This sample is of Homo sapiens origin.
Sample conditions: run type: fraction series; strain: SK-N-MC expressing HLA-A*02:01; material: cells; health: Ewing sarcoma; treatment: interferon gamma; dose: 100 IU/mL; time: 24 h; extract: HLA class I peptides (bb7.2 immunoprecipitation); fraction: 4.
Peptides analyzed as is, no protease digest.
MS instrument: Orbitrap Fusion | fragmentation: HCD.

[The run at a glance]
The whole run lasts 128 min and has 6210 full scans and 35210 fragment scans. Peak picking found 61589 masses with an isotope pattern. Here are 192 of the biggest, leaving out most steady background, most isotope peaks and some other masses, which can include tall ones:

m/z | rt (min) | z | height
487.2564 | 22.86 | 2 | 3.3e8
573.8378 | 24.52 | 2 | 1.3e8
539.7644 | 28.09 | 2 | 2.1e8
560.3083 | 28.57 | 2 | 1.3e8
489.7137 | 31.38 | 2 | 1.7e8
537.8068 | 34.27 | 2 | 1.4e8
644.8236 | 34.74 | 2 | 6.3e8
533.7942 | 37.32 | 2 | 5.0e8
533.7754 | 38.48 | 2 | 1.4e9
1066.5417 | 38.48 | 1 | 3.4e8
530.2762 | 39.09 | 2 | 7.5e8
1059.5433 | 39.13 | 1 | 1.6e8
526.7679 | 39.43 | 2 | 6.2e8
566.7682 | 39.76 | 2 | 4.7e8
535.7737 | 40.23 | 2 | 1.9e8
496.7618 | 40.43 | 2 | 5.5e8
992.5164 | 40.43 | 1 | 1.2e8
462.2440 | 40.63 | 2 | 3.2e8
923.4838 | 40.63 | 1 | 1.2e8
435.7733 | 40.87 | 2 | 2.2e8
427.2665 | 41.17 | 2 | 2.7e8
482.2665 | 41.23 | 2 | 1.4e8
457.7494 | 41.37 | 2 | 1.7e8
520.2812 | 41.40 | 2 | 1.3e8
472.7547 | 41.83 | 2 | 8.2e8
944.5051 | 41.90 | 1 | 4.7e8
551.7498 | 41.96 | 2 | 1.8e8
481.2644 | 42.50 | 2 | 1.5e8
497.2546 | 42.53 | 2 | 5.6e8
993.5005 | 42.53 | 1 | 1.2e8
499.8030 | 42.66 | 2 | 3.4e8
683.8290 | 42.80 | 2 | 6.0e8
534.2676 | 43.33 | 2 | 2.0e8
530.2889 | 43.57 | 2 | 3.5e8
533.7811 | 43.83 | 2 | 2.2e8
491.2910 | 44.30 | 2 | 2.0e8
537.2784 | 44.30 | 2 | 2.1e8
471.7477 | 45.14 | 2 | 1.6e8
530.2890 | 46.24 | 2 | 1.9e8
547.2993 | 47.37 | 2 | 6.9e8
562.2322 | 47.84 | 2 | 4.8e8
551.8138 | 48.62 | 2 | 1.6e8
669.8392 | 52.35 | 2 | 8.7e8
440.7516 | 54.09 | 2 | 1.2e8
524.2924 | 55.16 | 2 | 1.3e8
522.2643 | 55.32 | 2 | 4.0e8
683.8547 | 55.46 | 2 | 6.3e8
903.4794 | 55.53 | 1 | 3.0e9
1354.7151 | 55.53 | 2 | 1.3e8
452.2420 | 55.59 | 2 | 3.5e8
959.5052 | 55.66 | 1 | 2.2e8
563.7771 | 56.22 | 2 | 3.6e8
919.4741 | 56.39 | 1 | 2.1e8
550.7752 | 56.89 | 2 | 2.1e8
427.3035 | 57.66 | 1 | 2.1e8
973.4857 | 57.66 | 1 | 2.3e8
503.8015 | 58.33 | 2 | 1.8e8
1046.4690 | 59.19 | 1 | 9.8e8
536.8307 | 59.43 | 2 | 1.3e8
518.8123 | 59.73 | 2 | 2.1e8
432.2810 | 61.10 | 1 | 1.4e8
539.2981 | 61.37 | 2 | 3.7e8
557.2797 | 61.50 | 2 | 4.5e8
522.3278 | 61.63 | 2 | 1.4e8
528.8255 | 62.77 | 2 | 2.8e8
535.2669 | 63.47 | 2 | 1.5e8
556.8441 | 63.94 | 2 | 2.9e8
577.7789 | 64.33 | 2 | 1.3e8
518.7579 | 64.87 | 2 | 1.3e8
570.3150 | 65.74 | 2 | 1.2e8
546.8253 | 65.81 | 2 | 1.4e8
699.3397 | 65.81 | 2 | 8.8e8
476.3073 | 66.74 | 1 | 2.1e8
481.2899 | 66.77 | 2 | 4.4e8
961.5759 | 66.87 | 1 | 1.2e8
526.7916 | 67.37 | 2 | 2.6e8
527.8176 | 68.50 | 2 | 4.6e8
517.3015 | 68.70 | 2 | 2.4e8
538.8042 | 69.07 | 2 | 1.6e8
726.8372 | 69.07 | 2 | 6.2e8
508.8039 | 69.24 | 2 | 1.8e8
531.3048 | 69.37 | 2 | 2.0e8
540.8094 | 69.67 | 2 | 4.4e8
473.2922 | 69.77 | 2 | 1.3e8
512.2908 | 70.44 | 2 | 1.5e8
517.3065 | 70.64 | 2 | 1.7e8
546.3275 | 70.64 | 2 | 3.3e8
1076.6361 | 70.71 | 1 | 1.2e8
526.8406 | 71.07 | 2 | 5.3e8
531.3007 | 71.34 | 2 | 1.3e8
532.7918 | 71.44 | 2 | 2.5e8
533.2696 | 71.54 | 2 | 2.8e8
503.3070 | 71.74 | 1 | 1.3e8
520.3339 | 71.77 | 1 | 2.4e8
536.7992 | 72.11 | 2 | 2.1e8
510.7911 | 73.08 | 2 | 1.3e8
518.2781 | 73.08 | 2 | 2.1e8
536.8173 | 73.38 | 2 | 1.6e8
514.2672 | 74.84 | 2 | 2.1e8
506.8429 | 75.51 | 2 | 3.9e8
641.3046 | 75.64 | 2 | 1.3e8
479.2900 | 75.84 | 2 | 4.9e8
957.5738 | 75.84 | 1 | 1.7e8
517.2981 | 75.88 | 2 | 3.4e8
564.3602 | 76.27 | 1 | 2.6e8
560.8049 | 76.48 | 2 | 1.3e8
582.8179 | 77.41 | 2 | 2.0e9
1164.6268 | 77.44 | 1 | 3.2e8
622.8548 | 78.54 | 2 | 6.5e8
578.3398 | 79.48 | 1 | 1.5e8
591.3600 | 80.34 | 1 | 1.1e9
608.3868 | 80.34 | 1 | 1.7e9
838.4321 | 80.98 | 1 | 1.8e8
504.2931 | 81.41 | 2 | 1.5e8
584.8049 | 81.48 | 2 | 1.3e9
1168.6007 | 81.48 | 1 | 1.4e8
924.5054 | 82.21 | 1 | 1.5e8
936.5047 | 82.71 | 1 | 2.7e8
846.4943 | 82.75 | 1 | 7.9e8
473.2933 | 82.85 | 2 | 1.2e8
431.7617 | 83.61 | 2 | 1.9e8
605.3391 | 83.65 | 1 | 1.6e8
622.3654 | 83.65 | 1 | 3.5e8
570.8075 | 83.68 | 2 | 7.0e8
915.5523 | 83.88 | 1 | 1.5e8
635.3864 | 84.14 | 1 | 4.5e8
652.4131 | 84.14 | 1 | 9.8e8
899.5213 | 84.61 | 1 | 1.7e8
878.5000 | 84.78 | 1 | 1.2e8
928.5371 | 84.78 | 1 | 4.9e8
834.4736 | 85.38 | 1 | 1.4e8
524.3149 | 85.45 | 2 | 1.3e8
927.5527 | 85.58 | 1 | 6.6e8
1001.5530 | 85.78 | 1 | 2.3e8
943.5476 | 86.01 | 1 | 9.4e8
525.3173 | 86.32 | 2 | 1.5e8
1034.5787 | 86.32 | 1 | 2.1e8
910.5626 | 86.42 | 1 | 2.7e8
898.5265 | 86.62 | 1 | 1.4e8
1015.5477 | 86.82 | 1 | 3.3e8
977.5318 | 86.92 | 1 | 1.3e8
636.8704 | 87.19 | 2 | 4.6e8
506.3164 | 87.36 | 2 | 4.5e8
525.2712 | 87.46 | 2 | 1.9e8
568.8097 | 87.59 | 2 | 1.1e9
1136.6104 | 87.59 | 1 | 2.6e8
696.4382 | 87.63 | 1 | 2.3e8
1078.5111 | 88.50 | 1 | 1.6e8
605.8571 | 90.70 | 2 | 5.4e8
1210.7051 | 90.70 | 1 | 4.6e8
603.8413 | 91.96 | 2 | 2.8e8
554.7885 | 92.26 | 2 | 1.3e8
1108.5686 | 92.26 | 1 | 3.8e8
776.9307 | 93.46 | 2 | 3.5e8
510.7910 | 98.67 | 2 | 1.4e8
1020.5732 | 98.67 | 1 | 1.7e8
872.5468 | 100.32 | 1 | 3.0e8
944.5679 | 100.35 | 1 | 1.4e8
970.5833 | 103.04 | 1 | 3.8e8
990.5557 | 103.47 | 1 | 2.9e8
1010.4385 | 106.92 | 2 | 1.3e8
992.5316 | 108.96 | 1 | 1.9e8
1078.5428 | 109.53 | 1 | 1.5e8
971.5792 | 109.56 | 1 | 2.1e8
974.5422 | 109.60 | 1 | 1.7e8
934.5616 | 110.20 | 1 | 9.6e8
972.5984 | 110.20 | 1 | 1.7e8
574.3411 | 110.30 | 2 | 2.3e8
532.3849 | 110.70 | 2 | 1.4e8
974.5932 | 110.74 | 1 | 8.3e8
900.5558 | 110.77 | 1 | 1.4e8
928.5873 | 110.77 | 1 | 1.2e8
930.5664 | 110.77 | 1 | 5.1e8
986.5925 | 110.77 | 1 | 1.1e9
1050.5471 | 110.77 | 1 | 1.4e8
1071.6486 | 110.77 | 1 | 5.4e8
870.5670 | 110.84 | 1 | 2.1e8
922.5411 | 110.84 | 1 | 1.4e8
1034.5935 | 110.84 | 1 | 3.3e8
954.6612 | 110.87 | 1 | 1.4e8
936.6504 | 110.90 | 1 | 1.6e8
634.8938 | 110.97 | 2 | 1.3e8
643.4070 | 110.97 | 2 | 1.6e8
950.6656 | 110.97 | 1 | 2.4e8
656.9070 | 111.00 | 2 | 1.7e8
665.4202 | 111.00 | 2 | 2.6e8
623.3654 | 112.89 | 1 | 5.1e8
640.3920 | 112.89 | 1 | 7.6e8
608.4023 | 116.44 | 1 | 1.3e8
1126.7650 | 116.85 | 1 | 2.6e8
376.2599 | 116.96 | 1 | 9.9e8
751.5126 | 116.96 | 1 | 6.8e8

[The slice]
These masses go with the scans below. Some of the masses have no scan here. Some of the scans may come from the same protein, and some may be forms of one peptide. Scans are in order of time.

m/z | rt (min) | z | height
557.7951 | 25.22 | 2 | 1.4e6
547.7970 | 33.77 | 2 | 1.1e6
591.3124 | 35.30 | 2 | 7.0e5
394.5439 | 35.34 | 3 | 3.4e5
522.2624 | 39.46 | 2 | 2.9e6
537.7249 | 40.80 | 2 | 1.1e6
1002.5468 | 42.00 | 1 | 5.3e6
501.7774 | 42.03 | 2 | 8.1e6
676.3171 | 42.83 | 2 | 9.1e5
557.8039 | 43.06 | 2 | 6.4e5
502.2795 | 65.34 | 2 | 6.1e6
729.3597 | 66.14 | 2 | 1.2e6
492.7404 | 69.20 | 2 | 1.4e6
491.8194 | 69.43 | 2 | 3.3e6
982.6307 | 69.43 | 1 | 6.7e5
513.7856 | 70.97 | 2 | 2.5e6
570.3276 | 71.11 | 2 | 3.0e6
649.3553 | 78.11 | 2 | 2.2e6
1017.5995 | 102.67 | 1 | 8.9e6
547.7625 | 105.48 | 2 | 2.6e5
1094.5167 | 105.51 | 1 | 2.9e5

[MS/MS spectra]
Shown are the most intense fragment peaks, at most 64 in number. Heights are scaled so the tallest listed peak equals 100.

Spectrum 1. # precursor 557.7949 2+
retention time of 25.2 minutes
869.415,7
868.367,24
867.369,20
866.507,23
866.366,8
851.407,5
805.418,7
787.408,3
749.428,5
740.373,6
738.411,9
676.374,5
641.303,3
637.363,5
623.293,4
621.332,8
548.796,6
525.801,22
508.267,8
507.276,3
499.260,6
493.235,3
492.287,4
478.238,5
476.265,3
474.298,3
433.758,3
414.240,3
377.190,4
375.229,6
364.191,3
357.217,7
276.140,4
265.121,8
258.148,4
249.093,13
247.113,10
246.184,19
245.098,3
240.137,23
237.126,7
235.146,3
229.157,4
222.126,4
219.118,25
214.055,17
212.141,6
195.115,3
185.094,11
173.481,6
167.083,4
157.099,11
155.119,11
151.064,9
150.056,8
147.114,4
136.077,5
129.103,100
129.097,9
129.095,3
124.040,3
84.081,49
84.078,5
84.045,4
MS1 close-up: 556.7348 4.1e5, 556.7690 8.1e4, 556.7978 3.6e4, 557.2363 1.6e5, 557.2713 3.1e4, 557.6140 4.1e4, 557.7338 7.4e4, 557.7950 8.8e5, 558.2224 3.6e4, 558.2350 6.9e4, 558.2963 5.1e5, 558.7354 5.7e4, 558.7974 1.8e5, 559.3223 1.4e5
Call: TM[+15.9949]KTYVEKV
Reliability: secure
Protein: Pumilio homolog 3 (PUM3, Q15397)
Peak labels:
ion	m/z
y2	246.18
y3	375.23
y4	474.30
y5	637.36
y6	738.41
y7	866.51
y7++	433.76
y8++	507.28
b2	249.09
b3	377.19
b4	478.24
b5	641.30
b6	740.37
b7	869.42
b8++	499.26
y2-NH3	229.16
y3-H2O	357.22
b2-CH4SO	185.09
b4-CH4SO	414.24
b5-H2O	623.29
b6-CH4SO	676.37
b7-CH4SO	805.42
b7-H2O	851.41
prec-CH4SO++	525.80
prec-H2O++	548.80
internal TYV	364.19
internal KTYV	492.29
internal TYVE	493.24
imm. E-H2O	84.05
imm. K-NH3	84.08
imm. Y	136.08

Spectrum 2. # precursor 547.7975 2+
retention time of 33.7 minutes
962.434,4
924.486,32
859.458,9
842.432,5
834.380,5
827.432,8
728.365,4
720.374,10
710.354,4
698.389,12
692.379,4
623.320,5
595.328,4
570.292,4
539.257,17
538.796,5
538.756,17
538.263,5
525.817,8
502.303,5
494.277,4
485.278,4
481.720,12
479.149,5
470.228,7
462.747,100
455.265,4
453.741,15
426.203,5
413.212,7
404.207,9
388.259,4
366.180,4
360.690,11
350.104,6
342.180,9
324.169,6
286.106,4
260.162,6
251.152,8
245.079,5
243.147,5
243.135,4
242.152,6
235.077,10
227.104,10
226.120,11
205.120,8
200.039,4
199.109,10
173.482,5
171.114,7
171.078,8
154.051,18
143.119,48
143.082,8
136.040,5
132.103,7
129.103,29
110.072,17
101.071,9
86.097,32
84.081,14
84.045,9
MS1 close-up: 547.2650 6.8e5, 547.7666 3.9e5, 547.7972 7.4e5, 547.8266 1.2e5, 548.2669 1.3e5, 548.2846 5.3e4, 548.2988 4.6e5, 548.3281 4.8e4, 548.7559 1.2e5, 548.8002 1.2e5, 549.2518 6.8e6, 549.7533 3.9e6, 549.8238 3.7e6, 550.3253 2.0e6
Call: GIPEKDLHSV
Reliability: secure
Protein: Polyamine-modulated factor 1 (PMF1, Q6P1K2)
Peak labels:
ion	m/z
y2	205.12
y3	342.18
y4	455.27
y5	570.29
y6	698.39
y7	827.43
y8	924.49
y8++	462.75
b2	171.11
y3-H2O	324.17
y8-H2O++	453.74
a2	143.12
prec-H2O++	538.80
internal PE-CO	199.11
internal PE	227.10
internal LH	251.15
internal DLH	366.18
internal PEKD	470.23
internal KDLH	494.28
internal PEKDLH	720.37
imm. E-H2O	84.05
imm. K-NH3	84.08
imm. L/I	86.10
imm. H	110.07
Looks chimeric with: SM[+15.9949]DEINKQL (2+, m/z 547.26): y1 132.10, b2 235.08, y2 260.16, b3 350.10, y3 388.26, b4 479.15, y4 502.30, y7 859.46, b8 962.43

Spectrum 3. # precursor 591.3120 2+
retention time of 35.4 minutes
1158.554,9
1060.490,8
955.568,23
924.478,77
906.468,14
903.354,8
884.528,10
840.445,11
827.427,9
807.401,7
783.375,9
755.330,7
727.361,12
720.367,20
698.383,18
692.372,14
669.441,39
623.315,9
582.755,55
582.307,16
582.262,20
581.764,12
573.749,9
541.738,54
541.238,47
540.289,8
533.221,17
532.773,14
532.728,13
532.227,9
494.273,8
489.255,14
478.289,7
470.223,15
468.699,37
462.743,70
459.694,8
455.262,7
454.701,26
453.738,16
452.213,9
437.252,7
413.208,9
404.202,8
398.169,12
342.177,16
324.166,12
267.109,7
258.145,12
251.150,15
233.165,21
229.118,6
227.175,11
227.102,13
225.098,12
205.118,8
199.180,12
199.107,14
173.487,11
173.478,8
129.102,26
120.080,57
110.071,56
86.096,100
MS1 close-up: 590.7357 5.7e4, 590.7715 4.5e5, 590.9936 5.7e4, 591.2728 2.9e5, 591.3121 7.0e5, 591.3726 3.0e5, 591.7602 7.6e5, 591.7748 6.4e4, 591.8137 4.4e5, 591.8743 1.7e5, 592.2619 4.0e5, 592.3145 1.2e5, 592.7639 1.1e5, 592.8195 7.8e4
Relative to scan 2, this peptide measures about 87.03 Da heavier. Recurring here: scan 2's y2, y3, y4, y6, y7, y8 and y8++. Shifted by that mass: scan 2's b2 to 258.15 (b3 here).
Call: SGIPEKDLHSV
Reliability: secure
Protein: Polyamine-modulated factor 1 (PMF1, Q6P1K2)
Peak labels:
ion	m/z
y2	205.12
y3	342.18
y4	455.26
y6	698.38
y7	827.43
y8	924.48
y8++	462.74
b3	258.15
b7	727.36
b8	840.45
b9++	489.26
b10++	532.77
y3-H2O	324.17
y4-H2O	437.25
y8-H2O	906.47
y8-H2O++	453.74
prec-H2O++	582.31
internal PEKD	470.22
internal KDLH	494.27
internal PEKDLH	720.37
imm. L/I	86.10
imm. H	110.07

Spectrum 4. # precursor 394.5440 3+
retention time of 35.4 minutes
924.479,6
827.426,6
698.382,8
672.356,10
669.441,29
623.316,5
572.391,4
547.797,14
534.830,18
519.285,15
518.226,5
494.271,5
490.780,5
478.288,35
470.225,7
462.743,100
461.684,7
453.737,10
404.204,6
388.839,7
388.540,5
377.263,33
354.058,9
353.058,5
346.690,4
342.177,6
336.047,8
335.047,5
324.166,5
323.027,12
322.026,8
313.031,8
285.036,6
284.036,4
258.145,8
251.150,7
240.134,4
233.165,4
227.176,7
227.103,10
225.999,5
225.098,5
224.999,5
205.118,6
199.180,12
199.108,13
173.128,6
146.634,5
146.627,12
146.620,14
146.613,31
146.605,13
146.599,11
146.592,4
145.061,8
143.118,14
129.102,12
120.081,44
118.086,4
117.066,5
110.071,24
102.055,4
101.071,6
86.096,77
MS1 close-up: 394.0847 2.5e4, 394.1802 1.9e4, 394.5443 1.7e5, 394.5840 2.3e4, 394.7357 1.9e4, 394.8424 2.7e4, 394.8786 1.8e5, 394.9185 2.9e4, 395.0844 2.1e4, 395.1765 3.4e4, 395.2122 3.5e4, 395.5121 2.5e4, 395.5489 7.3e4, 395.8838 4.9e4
Same neutral mass as scan 3, in a different charge state and at about the same time. The peaks in common include scan 3's b3, y2, y3, y6, y7, y8 and y8++.
Call: SGIPEKDLHSV
Reliability: secure
Protein: Polyamine-modulated factor 1 (PMF1, Q6P1K2)
Peak labels:
ion	m/z
y1	118.09
y2	205.12
y3	342.18
y6	698.38
y7	827.43
y8	924.48
y8++	462.74
y9++	519.29
y10++	547.80
b2	145.06
b3	258.15
y3-H2O	324.17
y8-H2O++	453.74
b3-H2O	240.13
a2	117.07
prec-H2O+++	388.54
internal PEKD	470.23
internal KDLH	494.27
imm. L/I	86.10
imm. E	102.06
imm. H	110.07

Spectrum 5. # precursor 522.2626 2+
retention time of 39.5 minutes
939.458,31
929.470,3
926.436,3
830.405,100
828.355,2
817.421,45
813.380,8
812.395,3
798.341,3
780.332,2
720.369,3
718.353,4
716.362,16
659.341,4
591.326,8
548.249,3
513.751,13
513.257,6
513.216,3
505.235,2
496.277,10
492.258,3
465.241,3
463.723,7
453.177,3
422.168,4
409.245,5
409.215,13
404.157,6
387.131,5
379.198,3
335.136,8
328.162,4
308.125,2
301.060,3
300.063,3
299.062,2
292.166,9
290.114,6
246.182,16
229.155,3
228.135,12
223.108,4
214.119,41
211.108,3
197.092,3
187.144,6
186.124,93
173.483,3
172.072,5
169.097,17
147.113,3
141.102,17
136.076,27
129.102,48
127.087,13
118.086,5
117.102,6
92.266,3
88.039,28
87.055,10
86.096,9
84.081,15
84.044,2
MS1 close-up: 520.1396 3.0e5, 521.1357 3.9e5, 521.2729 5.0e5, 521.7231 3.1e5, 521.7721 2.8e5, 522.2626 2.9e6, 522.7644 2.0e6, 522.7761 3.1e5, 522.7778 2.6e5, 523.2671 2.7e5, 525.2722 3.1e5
Call: NVNGYSYKV
Reliability: secure
Protein: TM2 domain-containing protein 1 (TM2D1, Q9BX74)
Peak labels:
ion	m/z
y1	118.09
y2	246.18
y3	409.25
y4	496.28
y5	659.34
y6	716.36
y7	830.41
y8	929.47
y8++	465.24
b2	214.12
b3	328.16
b5	548.25
b7	798.34
b8	926.44
b8++	463.72
y2-NH3	229.16
y7-H2O	812.40
y7-NH3	813.38
b2-NH3	197.09
b7-H2O	780.33
a1	87.06
a2	186.12
prec-H2O++	513.26
prec-NH3++	513.75
internal NG	172.07
internal GYS-H2O	290.11
internal YK	292.17
internal GYS	308.13
internal NGY	335.14
internal SYK	379.20
internal NGYS	422.17
imm. K-NH3	84.08
imm. Y	136.08

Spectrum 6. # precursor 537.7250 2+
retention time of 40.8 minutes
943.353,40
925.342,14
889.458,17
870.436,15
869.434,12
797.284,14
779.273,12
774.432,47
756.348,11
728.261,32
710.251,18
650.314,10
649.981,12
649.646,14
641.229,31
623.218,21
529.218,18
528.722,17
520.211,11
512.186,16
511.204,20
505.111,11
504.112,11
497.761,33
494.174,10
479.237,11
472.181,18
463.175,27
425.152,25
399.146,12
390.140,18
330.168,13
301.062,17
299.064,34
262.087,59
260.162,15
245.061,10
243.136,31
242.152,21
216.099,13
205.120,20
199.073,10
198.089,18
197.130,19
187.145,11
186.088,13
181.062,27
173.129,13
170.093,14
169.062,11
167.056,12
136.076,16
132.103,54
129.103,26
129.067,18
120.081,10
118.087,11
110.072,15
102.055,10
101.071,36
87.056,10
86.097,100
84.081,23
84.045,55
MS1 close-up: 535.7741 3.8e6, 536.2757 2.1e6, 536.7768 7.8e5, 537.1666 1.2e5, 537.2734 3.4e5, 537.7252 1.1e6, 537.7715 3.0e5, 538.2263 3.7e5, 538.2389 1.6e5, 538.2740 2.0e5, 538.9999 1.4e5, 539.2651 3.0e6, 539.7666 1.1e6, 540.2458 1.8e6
Call: NM[+15.9949]YSESSQL
Reliability: secure
Protein: DNA polymerase alpha catalytic subunit (POLA1, P09884)
Peak labels:
ion	m/z
y1	132.10
y2	260.16
b2	262.09
b3	425.15
b4	512.19
b5	641.23
b6	728.26
b8	943.35
y2-H2O	242.15
y2-NH3	243.14
y3-NH3	330.17
b2-CH4SO	198.09
b2-NH3	245.06
b4-H2O	494.17
b5-H2O	623.22
b6-H2O	710.25
b7-H2O	797.28
b8-H2O	925.34
a1	87.06
prec-H2O++	528.72
prec-NH3++	529.22
internal SQ	216.10
imm. E-H2O	84.05
imm. L/I	86.10
imm. Q	101.07
imm. E	102.06
imm. Y	136.08

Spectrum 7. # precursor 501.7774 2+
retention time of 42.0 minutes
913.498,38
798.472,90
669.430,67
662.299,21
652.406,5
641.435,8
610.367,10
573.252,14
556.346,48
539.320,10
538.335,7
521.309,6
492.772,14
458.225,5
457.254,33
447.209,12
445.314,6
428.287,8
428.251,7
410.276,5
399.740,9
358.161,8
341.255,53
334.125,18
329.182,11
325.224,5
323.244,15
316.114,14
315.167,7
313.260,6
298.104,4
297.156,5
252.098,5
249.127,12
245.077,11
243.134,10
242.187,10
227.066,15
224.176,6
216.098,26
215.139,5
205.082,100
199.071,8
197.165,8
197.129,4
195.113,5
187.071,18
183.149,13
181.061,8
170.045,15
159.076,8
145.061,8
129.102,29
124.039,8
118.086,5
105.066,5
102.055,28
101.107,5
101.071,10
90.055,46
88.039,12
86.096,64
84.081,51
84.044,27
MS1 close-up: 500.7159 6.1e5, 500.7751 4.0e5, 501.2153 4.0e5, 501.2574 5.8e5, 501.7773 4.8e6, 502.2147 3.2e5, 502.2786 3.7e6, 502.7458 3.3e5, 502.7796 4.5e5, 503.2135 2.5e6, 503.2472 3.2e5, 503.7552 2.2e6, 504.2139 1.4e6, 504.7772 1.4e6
Call: KLVSQIEDA
Reliability: secure
Protein: Mediator of RNA polymerase II transcription subunit 15 (MED15, Q96RN5)
Peak labels:
ion	m/z
y1	90.06
y2	205.08
y3	334.13
y4	447.21
y6	662.30
b2	242.19
b3	341.26
b4	428.29
b5	556.35
b6	669.43
b7	798.47
b7++	399.74
b8	913.50
b8++	457.25
y2-H2O	187.07
y3-H2O	316.11
b2-H2O	224.18
b3-H2O	323.24
b4-H2O	410.28
b5-H2O	538.34
b5-NH3	539.32
b6-NH3	652.41
a1	101.11
a3	313.26
a6	641.44
prec-H2O++	492.77
internal IE-CO	215.14
internal SQ	216.10
internal ED-H2O	227.07
internal IE	243.13
internal ED	245.08
internal VSQ-H2O	297.16
internal VSQ	315.17
internal SQI	329.18
internal IED	358.16
internal LVSQ	428.25
internal SQIE	458.23
imm. E-H2O	84.04
imm. K-NH3	84.08
imm. L/I	86.10
imm. D	88.04
imm. Q	101.07
imm. E	102.06

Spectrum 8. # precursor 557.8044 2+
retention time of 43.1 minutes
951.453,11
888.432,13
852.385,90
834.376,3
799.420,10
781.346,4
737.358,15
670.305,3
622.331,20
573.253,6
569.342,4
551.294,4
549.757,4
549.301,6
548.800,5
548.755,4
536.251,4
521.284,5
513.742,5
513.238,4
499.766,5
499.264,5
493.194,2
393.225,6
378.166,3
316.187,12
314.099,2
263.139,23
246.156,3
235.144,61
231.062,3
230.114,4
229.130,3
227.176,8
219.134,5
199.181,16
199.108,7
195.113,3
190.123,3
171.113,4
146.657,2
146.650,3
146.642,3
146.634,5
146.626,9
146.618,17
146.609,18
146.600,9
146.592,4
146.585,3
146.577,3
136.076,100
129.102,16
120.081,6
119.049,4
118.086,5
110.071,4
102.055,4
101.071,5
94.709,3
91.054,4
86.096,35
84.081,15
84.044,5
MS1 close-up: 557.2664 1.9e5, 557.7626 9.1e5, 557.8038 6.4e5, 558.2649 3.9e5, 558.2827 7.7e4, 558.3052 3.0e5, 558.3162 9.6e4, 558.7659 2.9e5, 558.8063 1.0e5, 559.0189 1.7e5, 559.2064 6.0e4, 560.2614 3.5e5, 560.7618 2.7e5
Call: LLKEGEEPTV
Reliability: probable
Protein: Membrane-associated progesterone receptor component 1 (PGRMC1, O00264)
Peak labels:
ion	m/z
y1	118.09
y2	219.13
y3	316.19
y8	888.43
b2	227.18
b7	799.42
b9++	499.26
a2	199.18
prec-H2O++	548.80
imm. E-H2O	84.04
imm. K-NH3	84.08
imm. L/I	86.10
imm. E	102.06
b9++ 13C	499.77
prec-H2O++ 13C	549.30

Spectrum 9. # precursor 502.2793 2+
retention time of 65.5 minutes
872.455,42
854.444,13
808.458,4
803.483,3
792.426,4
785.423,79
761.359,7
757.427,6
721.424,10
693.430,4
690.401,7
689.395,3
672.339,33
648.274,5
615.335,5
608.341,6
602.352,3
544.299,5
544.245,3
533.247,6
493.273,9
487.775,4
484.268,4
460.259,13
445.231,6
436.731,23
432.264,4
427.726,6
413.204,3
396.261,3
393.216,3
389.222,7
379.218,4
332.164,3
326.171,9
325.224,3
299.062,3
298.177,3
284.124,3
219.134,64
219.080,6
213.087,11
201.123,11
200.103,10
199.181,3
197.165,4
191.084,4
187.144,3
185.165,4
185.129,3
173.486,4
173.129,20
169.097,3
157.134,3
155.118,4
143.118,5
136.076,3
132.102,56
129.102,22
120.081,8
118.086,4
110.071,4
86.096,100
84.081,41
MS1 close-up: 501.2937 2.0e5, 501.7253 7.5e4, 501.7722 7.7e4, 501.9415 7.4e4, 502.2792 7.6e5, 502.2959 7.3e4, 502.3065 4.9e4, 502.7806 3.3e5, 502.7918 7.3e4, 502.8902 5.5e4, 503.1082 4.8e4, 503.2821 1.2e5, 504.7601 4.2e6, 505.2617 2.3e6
Call: KLM[+15.9949]APDISL
Reliability: secure
Protein: BCL2/adenovirus E1B 19 kDa protein-interacting protein 2 (BNIP2, Q12982)
Peak labels:
ion	m/z
y1	132.10
y2	219.13
y5	544.30
y6	615.34
b3	389.22
b4	460.26
b6	672.34
b7	785.42
b7++	393.22
b8	872.46
b8++	436.73
y2-H2O	201.12
b3-CH4SO	325.22
b4-CH4SO	396.26
b6-CH4SO	608.34
b7-CH4SO	721.42
b8-CH4SO	808.46
b8-H2O	854.44
b8-H2O++	427.73
a4	432.26
a7	757.43
prec-H2O++	493.27
internal AP	169.10
internal M[+15.9949]A-CO	191.08
internal PD	213.09
internal M[+15.9949]A	219.08
internal APD	284.12
internal PDI	326.17
internal LM[+15.9949]A	332.16
internal PDIS	413.20
imm. K-NH3	84.08
imm. L/I	86.10

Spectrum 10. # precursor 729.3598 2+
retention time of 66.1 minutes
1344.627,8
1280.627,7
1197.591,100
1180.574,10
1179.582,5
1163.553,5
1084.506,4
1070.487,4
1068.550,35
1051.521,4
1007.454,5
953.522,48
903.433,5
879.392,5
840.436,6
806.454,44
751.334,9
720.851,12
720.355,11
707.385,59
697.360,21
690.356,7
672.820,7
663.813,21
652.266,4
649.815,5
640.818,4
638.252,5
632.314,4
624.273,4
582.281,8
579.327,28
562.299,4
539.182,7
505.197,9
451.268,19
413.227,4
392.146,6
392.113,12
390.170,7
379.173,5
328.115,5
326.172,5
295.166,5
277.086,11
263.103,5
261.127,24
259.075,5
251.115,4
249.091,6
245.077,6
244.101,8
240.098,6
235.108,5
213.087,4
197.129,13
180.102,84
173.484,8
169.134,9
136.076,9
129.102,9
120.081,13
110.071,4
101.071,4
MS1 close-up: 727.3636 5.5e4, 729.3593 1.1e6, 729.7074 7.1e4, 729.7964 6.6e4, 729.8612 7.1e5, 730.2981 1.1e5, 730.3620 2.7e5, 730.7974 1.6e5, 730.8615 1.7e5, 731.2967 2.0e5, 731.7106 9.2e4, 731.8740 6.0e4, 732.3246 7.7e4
Call: IM[+15.9949]EDFVQQRYL
Reliability: secure
Protein: Melanoma-associated antigen F1 (MAGEF1, Q9HAY2)
Peak labels:
ion	m/z
y2	295.17
y3	451.27
y4	579.33
y5	707.39
y6	806.45
y7	953.52
y8	1068.55
y9	1197.59
y10	1344.63
y10++	672.82
b2	261.13
b3	390.17
b4	505.20
b5	652.27
b6	751.33
b7	879.39
b8	1007.45
b9	1163.55
b9++	582.28
b10++	663.81
y4-NH3	562.30
y5-NH3	690.36
y8-NH3	1051.52
y9-H2O	1179.58
y9-NH3	1180.57
y10-CH4SO	1280.63
y10-CH4SO++	640.82
b2-CH4SO	197.13
b3-CH4SO	326.17
a5	624.27
prec-CH4SO++	697.36
prec-H2O++	720.36
prec-NH3++	720.85
internal DF-CO	235.11
internal ED	245.08
internal M[+15.9949]E-CO	249.09
internal M[+15.9949]E-H2O	259.08
internal DF	263.10
internal M[+15.9949]E	277.09
internal M[+15.9949]ED	392.11
internal EDF	392.15
internal QQR	413.23
internal M[+15.9949]EDF	539.18
imm. Q	101.07
imm. F	120.08
imm. Y	136.08

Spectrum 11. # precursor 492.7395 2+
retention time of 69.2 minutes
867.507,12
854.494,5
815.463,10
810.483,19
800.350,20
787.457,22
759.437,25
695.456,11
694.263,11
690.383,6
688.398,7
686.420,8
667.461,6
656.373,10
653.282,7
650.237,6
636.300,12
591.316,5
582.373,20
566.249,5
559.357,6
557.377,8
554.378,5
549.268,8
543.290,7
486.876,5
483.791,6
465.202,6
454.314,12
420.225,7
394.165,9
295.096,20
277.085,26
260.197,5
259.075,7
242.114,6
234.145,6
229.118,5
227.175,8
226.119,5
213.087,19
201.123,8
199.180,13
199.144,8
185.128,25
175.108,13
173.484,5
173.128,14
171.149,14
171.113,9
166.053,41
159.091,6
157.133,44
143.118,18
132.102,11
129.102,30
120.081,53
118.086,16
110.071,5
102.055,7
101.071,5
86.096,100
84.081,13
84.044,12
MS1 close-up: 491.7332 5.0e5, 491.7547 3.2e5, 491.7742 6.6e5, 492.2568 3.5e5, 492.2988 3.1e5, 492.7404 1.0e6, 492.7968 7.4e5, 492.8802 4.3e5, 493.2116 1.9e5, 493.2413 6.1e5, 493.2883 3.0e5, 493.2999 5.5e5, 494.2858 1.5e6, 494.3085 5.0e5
Call: ALFSTAVEM[+15.9949]
Reliability: secure
Protein: Phosphoacetylglucosamine mutase (PGM3, O95394)
Peak labels:
ion	m/z
y1	166.05
y2	295.10
y3	394.17
y4	465.20
y5	566.25
y6	653.28
y7	800.35
b2	185.13
b6	591.32
b7	690.38
y2-H2O	277.09
a2	157.13
internal AV-CO	143.12
internal AV	171.11
internal VE-CO	201.12
internal VE	229.12
imm. E-H2O	84.04
imm. L/I	86.10
imm. E	102.06
imm. F	120.08
Looks chimeric with: RLALQLDGV (2+, m/z 492.80): y1 118.09, y2 175.11, b4 454.31, b5 582.37, b6 695.46, b7 810.48, b8 867.51

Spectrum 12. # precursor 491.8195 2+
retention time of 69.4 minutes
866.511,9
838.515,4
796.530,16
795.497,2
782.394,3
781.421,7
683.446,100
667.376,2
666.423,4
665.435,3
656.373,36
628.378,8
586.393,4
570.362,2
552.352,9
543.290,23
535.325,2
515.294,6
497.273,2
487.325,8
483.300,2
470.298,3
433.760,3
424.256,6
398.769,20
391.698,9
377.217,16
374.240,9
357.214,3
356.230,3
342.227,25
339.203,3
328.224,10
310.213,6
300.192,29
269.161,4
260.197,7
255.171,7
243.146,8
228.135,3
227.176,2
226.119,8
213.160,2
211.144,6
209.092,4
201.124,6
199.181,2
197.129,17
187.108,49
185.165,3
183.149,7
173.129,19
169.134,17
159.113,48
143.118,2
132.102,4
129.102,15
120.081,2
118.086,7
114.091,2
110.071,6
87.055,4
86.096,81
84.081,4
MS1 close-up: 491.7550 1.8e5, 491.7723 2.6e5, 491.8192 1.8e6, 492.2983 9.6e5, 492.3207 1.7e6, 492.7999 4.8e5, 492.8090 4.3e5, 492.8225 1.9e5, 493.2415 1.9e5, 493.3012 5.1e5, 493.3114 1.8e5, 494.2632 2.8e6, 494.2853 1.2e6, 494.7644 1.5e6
Call: SVIPVINKI
Reliability: secure
Protein: Translation factor GUF1, mitochondrial (GUF1, Q8N442)
Peak labels:
ion	m/z
y1	132.10
y2	260.20
y3	374.24
y4	487.33
y5	586.39
y6	683.45
y6++	342.23
y7	796.53
y7++	398.77
b2	187.11
b3	300.19
y1-H2O	114.09
y3-H2O	356.23
y3-NH3	357.21
y4-NH3	470.30
y6-NH3	666.42
a2	159.11
internal PV-CO	169.13
internal IP-CO	183.15
internal VI-CO	185.17
internal PV	197.13
internal IP	211.14
internal VI	213.16
internal IN	228.14
internal NK	243.15
internal VIP	310.21
internal PVIN	424.26
internal PVINK	552.35
imm. K-NH3	84.08
imm. L/I	86.10
imm. N	87.06

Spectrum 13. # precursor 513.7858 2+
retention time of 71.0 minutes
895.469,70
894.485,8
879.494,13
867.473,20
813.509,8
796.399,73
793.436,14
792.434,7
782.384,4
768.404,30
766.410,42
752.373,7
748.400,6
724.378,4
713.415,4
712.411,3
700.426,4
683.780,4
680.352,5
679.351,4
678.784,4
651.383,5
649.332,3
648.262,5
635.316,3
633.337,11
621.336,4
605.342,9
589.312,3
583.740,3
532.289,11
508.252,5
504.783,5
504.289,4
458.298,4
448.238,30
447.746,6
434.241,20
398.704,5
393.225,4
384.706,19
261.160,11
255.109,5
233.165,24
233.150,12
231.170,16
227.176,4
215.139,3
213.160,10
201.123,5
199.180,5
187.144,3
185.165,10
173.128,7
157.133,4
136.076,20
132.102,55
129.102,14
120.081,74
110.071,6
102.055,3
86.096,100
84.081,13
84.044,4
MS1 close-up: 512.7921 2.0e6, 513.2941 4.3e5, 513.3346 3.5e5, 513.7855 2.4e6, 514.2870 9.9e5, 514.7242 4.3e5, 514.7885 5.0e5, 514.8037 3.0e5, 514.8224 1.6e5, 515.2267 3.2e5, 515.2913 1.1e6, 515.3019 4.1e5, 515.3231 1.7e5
Call: FLDRTYVL
Reliability: secure
Protein: Cullin-4B (CUL4B, Q13620) (or a close relative)
Peak labels:
ion	m/z
y1	132.10
y2	231.17
y5	651.38
y6	766.41
y7	879.49
b2	261.16
b4	532.29
b5	633.34
b6	796.40
b6++	398.70
b7	895.47
b7++	448.24
y2-H2O	213.16
y6-H2O	748.40
a2	233.17
a5	605.34
a6	768.40
a7	867.47
prec-H2O++	504.78
imm. L/I	86.10
imm. F	120.08
imm. Y	136.08

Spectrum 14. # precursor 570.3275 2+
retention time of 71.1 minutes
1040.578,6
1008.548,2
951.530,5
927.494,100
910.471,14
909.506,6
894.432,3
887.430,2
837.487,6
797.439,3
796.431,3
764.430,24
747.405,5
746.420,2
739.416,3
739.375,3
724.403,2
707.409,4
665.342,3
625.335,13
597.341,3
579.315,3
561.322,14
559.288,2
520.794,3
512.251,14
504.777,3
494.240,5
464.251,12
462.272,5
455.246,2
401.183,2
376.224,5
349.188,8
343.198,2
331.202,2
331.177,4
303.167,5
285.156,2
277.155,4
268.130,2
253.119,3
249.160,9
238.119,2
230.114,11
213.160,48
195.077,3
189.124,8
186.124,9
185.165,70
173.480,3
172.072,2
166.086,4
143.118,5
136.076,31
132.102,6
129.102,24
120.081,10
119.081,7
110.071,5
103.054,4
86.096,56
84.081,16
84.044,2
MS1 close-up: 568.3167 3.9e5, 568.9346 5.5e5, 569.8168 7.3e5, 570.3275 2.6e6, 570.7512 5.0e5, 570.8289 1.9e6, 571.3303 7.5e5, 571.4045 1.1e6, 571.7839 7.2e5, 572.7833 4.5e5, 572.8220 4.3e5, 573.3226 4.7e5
Call: VLYGKYLNGL
Reliability: secure
Protein: E3 SUMO-protein ligase PIAS4 (PIAS4, Q8N2W9)
Peak labels:
ion	m/z
y1	132.10
y2	189.12
y3	303.17
y5	579.32
y6	707.41
y7	764.43
y8	927.49
y8++	464.25
y9	1040.58
y9++	520.79
b2	213.16
b3	376.22
b6	724.40
b7	837.49
b8	951.53
b9	1008.55
b9++	504.78
y3-H2O	285.16
y7-NH3	747.41
y8-NH3	910.47
a2	185.17
prec-H2O++	561.32
internal NG	172.07
internal GK	186.12
internal LY-CO	249.16
internal LY	277.16
internal YGK	349.19
internal LYGK	462.27
internal YGKY	512.25
imm. K-NH3	84.08
imm. L/I	86.10
imm. Y	136.08

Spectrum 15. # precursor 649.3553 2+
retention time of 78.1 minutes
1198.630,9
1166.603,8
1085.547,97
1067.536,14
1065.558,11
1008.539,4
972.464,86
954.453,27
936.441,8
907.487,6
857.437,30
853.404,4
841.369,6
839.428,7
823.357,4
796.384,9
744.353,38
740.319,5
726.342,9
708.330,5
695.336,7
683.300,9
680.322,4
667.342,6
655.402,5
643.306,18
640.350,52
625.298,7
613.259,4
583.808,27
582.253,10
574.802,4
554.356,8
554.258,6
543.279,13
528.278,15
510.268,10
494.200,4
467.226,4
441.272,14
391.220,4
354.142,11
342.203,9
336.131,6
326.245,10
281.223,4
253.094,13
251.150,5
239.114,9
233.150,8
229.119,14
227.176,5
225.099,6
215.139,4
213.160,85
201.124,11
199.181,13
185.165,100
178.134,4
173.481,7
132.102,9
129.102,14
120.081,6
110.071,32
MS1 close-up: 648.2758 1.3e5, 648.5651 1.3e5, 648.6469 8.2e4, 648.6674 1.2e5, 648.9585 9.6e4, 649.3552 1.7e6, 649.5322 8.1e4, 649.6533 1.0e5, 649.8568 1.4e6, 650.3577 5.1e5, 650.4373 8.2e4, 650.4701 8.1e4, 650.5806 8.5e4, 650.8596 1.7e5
Call: VLIDLTDHTGTL
Reliability: secure
Protein: Meiosis-specific with OB domain-containing protein (MEIOB, Q8N635)
Peak labels:
ion	m/z
y1	132.10
y2	233.15
y4	391.22
y5	528.28
y6	643.31
y7	744.35
y8	857.44
y9	972.46
y10	1085.55
y10++	543.28
y11	1198.63
b2	213.16
b3	326.25
b4	441.27
b5	554.36
b6	655.40
b8	907.49
b9	1008.54
b10	1065.56
b11	1166.60
b11++	583.81
y2-H2O	215.14
y5-H2O	510.27
y6-H2O	625.30
y7-H2O	726.34
y8-H2O	839.43
y9-H2O	954.45
y10-H2O	1067.54
b11-H2O++	574.80
a2	185.17
prec-H2O++	640.35
internal LI-CO	199.18
internal ID-CO	201.12
internal DH-CO	225.10
internal LI	227.18
internal ID	229.12
internal HT	239.11
internal DH	253.09
internal TDH-H2O	336.13
internal LID	342.20
internal TDH	354.14
internal LTDH	467.23
imm. H	110.07

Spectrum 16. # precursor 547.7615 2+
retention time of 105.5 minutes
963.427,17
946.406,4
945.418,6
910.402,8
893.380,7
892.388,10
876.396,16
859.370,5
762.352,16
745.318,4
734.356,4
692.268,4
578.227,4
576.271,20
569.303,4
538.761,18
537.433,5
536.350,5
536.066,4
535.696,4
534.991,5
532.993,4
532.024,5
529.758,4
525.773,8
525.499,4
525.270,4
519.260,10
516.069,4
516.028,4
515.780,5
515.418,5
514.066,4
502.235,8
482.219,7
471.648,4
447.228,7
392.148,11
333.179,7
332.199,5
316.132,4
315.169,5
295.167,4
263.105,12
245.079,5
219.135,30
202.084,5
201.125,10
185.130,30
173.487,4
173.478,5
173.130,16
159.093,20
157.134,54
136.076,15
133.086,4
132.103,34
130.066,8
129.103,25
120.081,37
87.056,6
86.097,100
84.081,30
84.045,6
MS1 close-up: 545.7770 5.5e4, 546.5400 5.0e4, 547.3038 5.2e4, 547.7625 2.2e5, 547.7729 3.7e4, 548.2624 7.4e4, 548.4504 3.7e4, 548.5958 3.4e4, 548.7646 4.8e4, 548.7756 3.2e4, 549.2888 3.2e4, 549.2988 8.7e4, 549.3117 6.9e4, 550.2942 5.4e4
Call: ALFDEWNSL
Reliability: secure
Protein: Cysteine protease ATG4A (ATG4A, Q8WYN0)
Peak labels:
ion	m/z
y1	132.10
y2	219.14
y3	333.18
y4	519.26
y7	910.40
b2	185.13
b3	332.20
b4	447.23
b5	576.27
b6	762.35
b7	876.40
b8	963.43
y2-H2O	201.13
y3-H2O	315.17
y4-NH3	502.24
y6-H2O	745.32
y7-H2O	892.39
y7-NH3	893.38
b7-NH3	859.37
b8-H2O	945.42
b8-NH3	946.41
a2	157.13
a6	734.36
prec-H2O++	538.76
internal NS	202.08
internal DE	245.08
internal FD	263.11
internal EW	316.13
internal FDE	392.15
internal FDEW	578.23
imm. E-H2O	84.05
imm. L/I	86.10
imm. N	87.06
imm. F	120.08
imm. W	159.09

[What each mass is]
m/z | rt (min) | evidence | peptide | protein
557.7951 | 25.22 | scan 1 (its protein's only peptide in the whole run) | TM[+15.9949]KTYVEKV | PUM3 (rests on one peptide)
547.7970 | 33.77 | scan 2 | GIPEKDLHSV | PMF1
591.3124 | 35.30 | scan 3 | SGIPEKDLHSV | PMF1
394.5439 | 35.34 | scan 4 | SGIPEKDLHSV | PMF1
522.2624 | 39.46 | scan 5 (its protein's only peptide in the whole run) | NVNGYSYKV | TM2D1 (rests on one peptide)
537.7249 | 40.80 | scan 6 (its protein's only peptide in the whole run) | NM[+15.9949]YSESSQL | POLA1 (rests on one peptide)
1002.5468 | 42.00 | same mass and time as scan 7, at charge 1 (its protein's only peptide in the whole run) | KLVSQIEDA | MED15 (rests on one peptide)
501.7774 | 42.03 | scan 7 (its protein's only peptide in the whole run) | KLVSQIEDA | MED15 (rests on one peptide)
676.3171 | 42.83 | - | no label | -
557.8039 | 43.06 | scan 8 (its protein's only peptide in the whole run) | LLKEGEEPTV | PGRMC1 (rests on one peptide)
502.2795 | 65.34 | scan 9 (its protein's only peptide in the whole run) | KLM[+15.9949]APDISL | BNIP2 (rests on one peptide)
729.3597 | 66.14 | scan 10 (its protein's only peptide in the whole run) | IM[+15.9949]EDFVQQRYL | MAGEF1 (rests on one peptide)
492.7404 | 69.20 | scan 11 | ALFSTAVEM[+15.9949] | PGM3
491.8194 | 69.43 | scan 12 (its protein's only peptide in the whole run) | SVIPVINKI | GUF1 (rests on one peptide)
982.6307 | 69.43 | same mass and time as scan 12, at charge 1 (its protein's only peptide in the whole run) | SVIPVINKI | GUF1 (rests on one peptide)
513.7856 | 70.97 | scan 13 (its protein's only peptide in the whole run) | FLDRTYVL | CUL4B (or a close relative) (rests on one peptide)
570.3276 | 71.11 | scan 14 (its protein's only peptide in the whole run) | VLYGKYLNGL | PIAS4 (rests on one peptide)
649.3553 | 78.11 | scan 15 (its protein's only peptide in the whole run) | VLIDLTDHTGTL | MEIOB (rests on one peptide)
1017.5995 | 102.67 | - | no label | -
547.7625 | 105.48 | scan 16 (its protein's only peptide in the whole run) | ALFDEWNSL | ATG4A (rests on one peptide)
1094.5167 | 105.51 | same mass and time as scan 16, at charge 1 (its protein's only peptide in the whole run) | ALFDEWNSL | ATG4A (rests on one peptide)

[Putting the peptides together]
- Scans 2, 3 and 4: 2 peptides of Polyamine-modulated factor 1 (PMF1, Q6P1K2). These scans cover residues 126-136 of its 205 residues.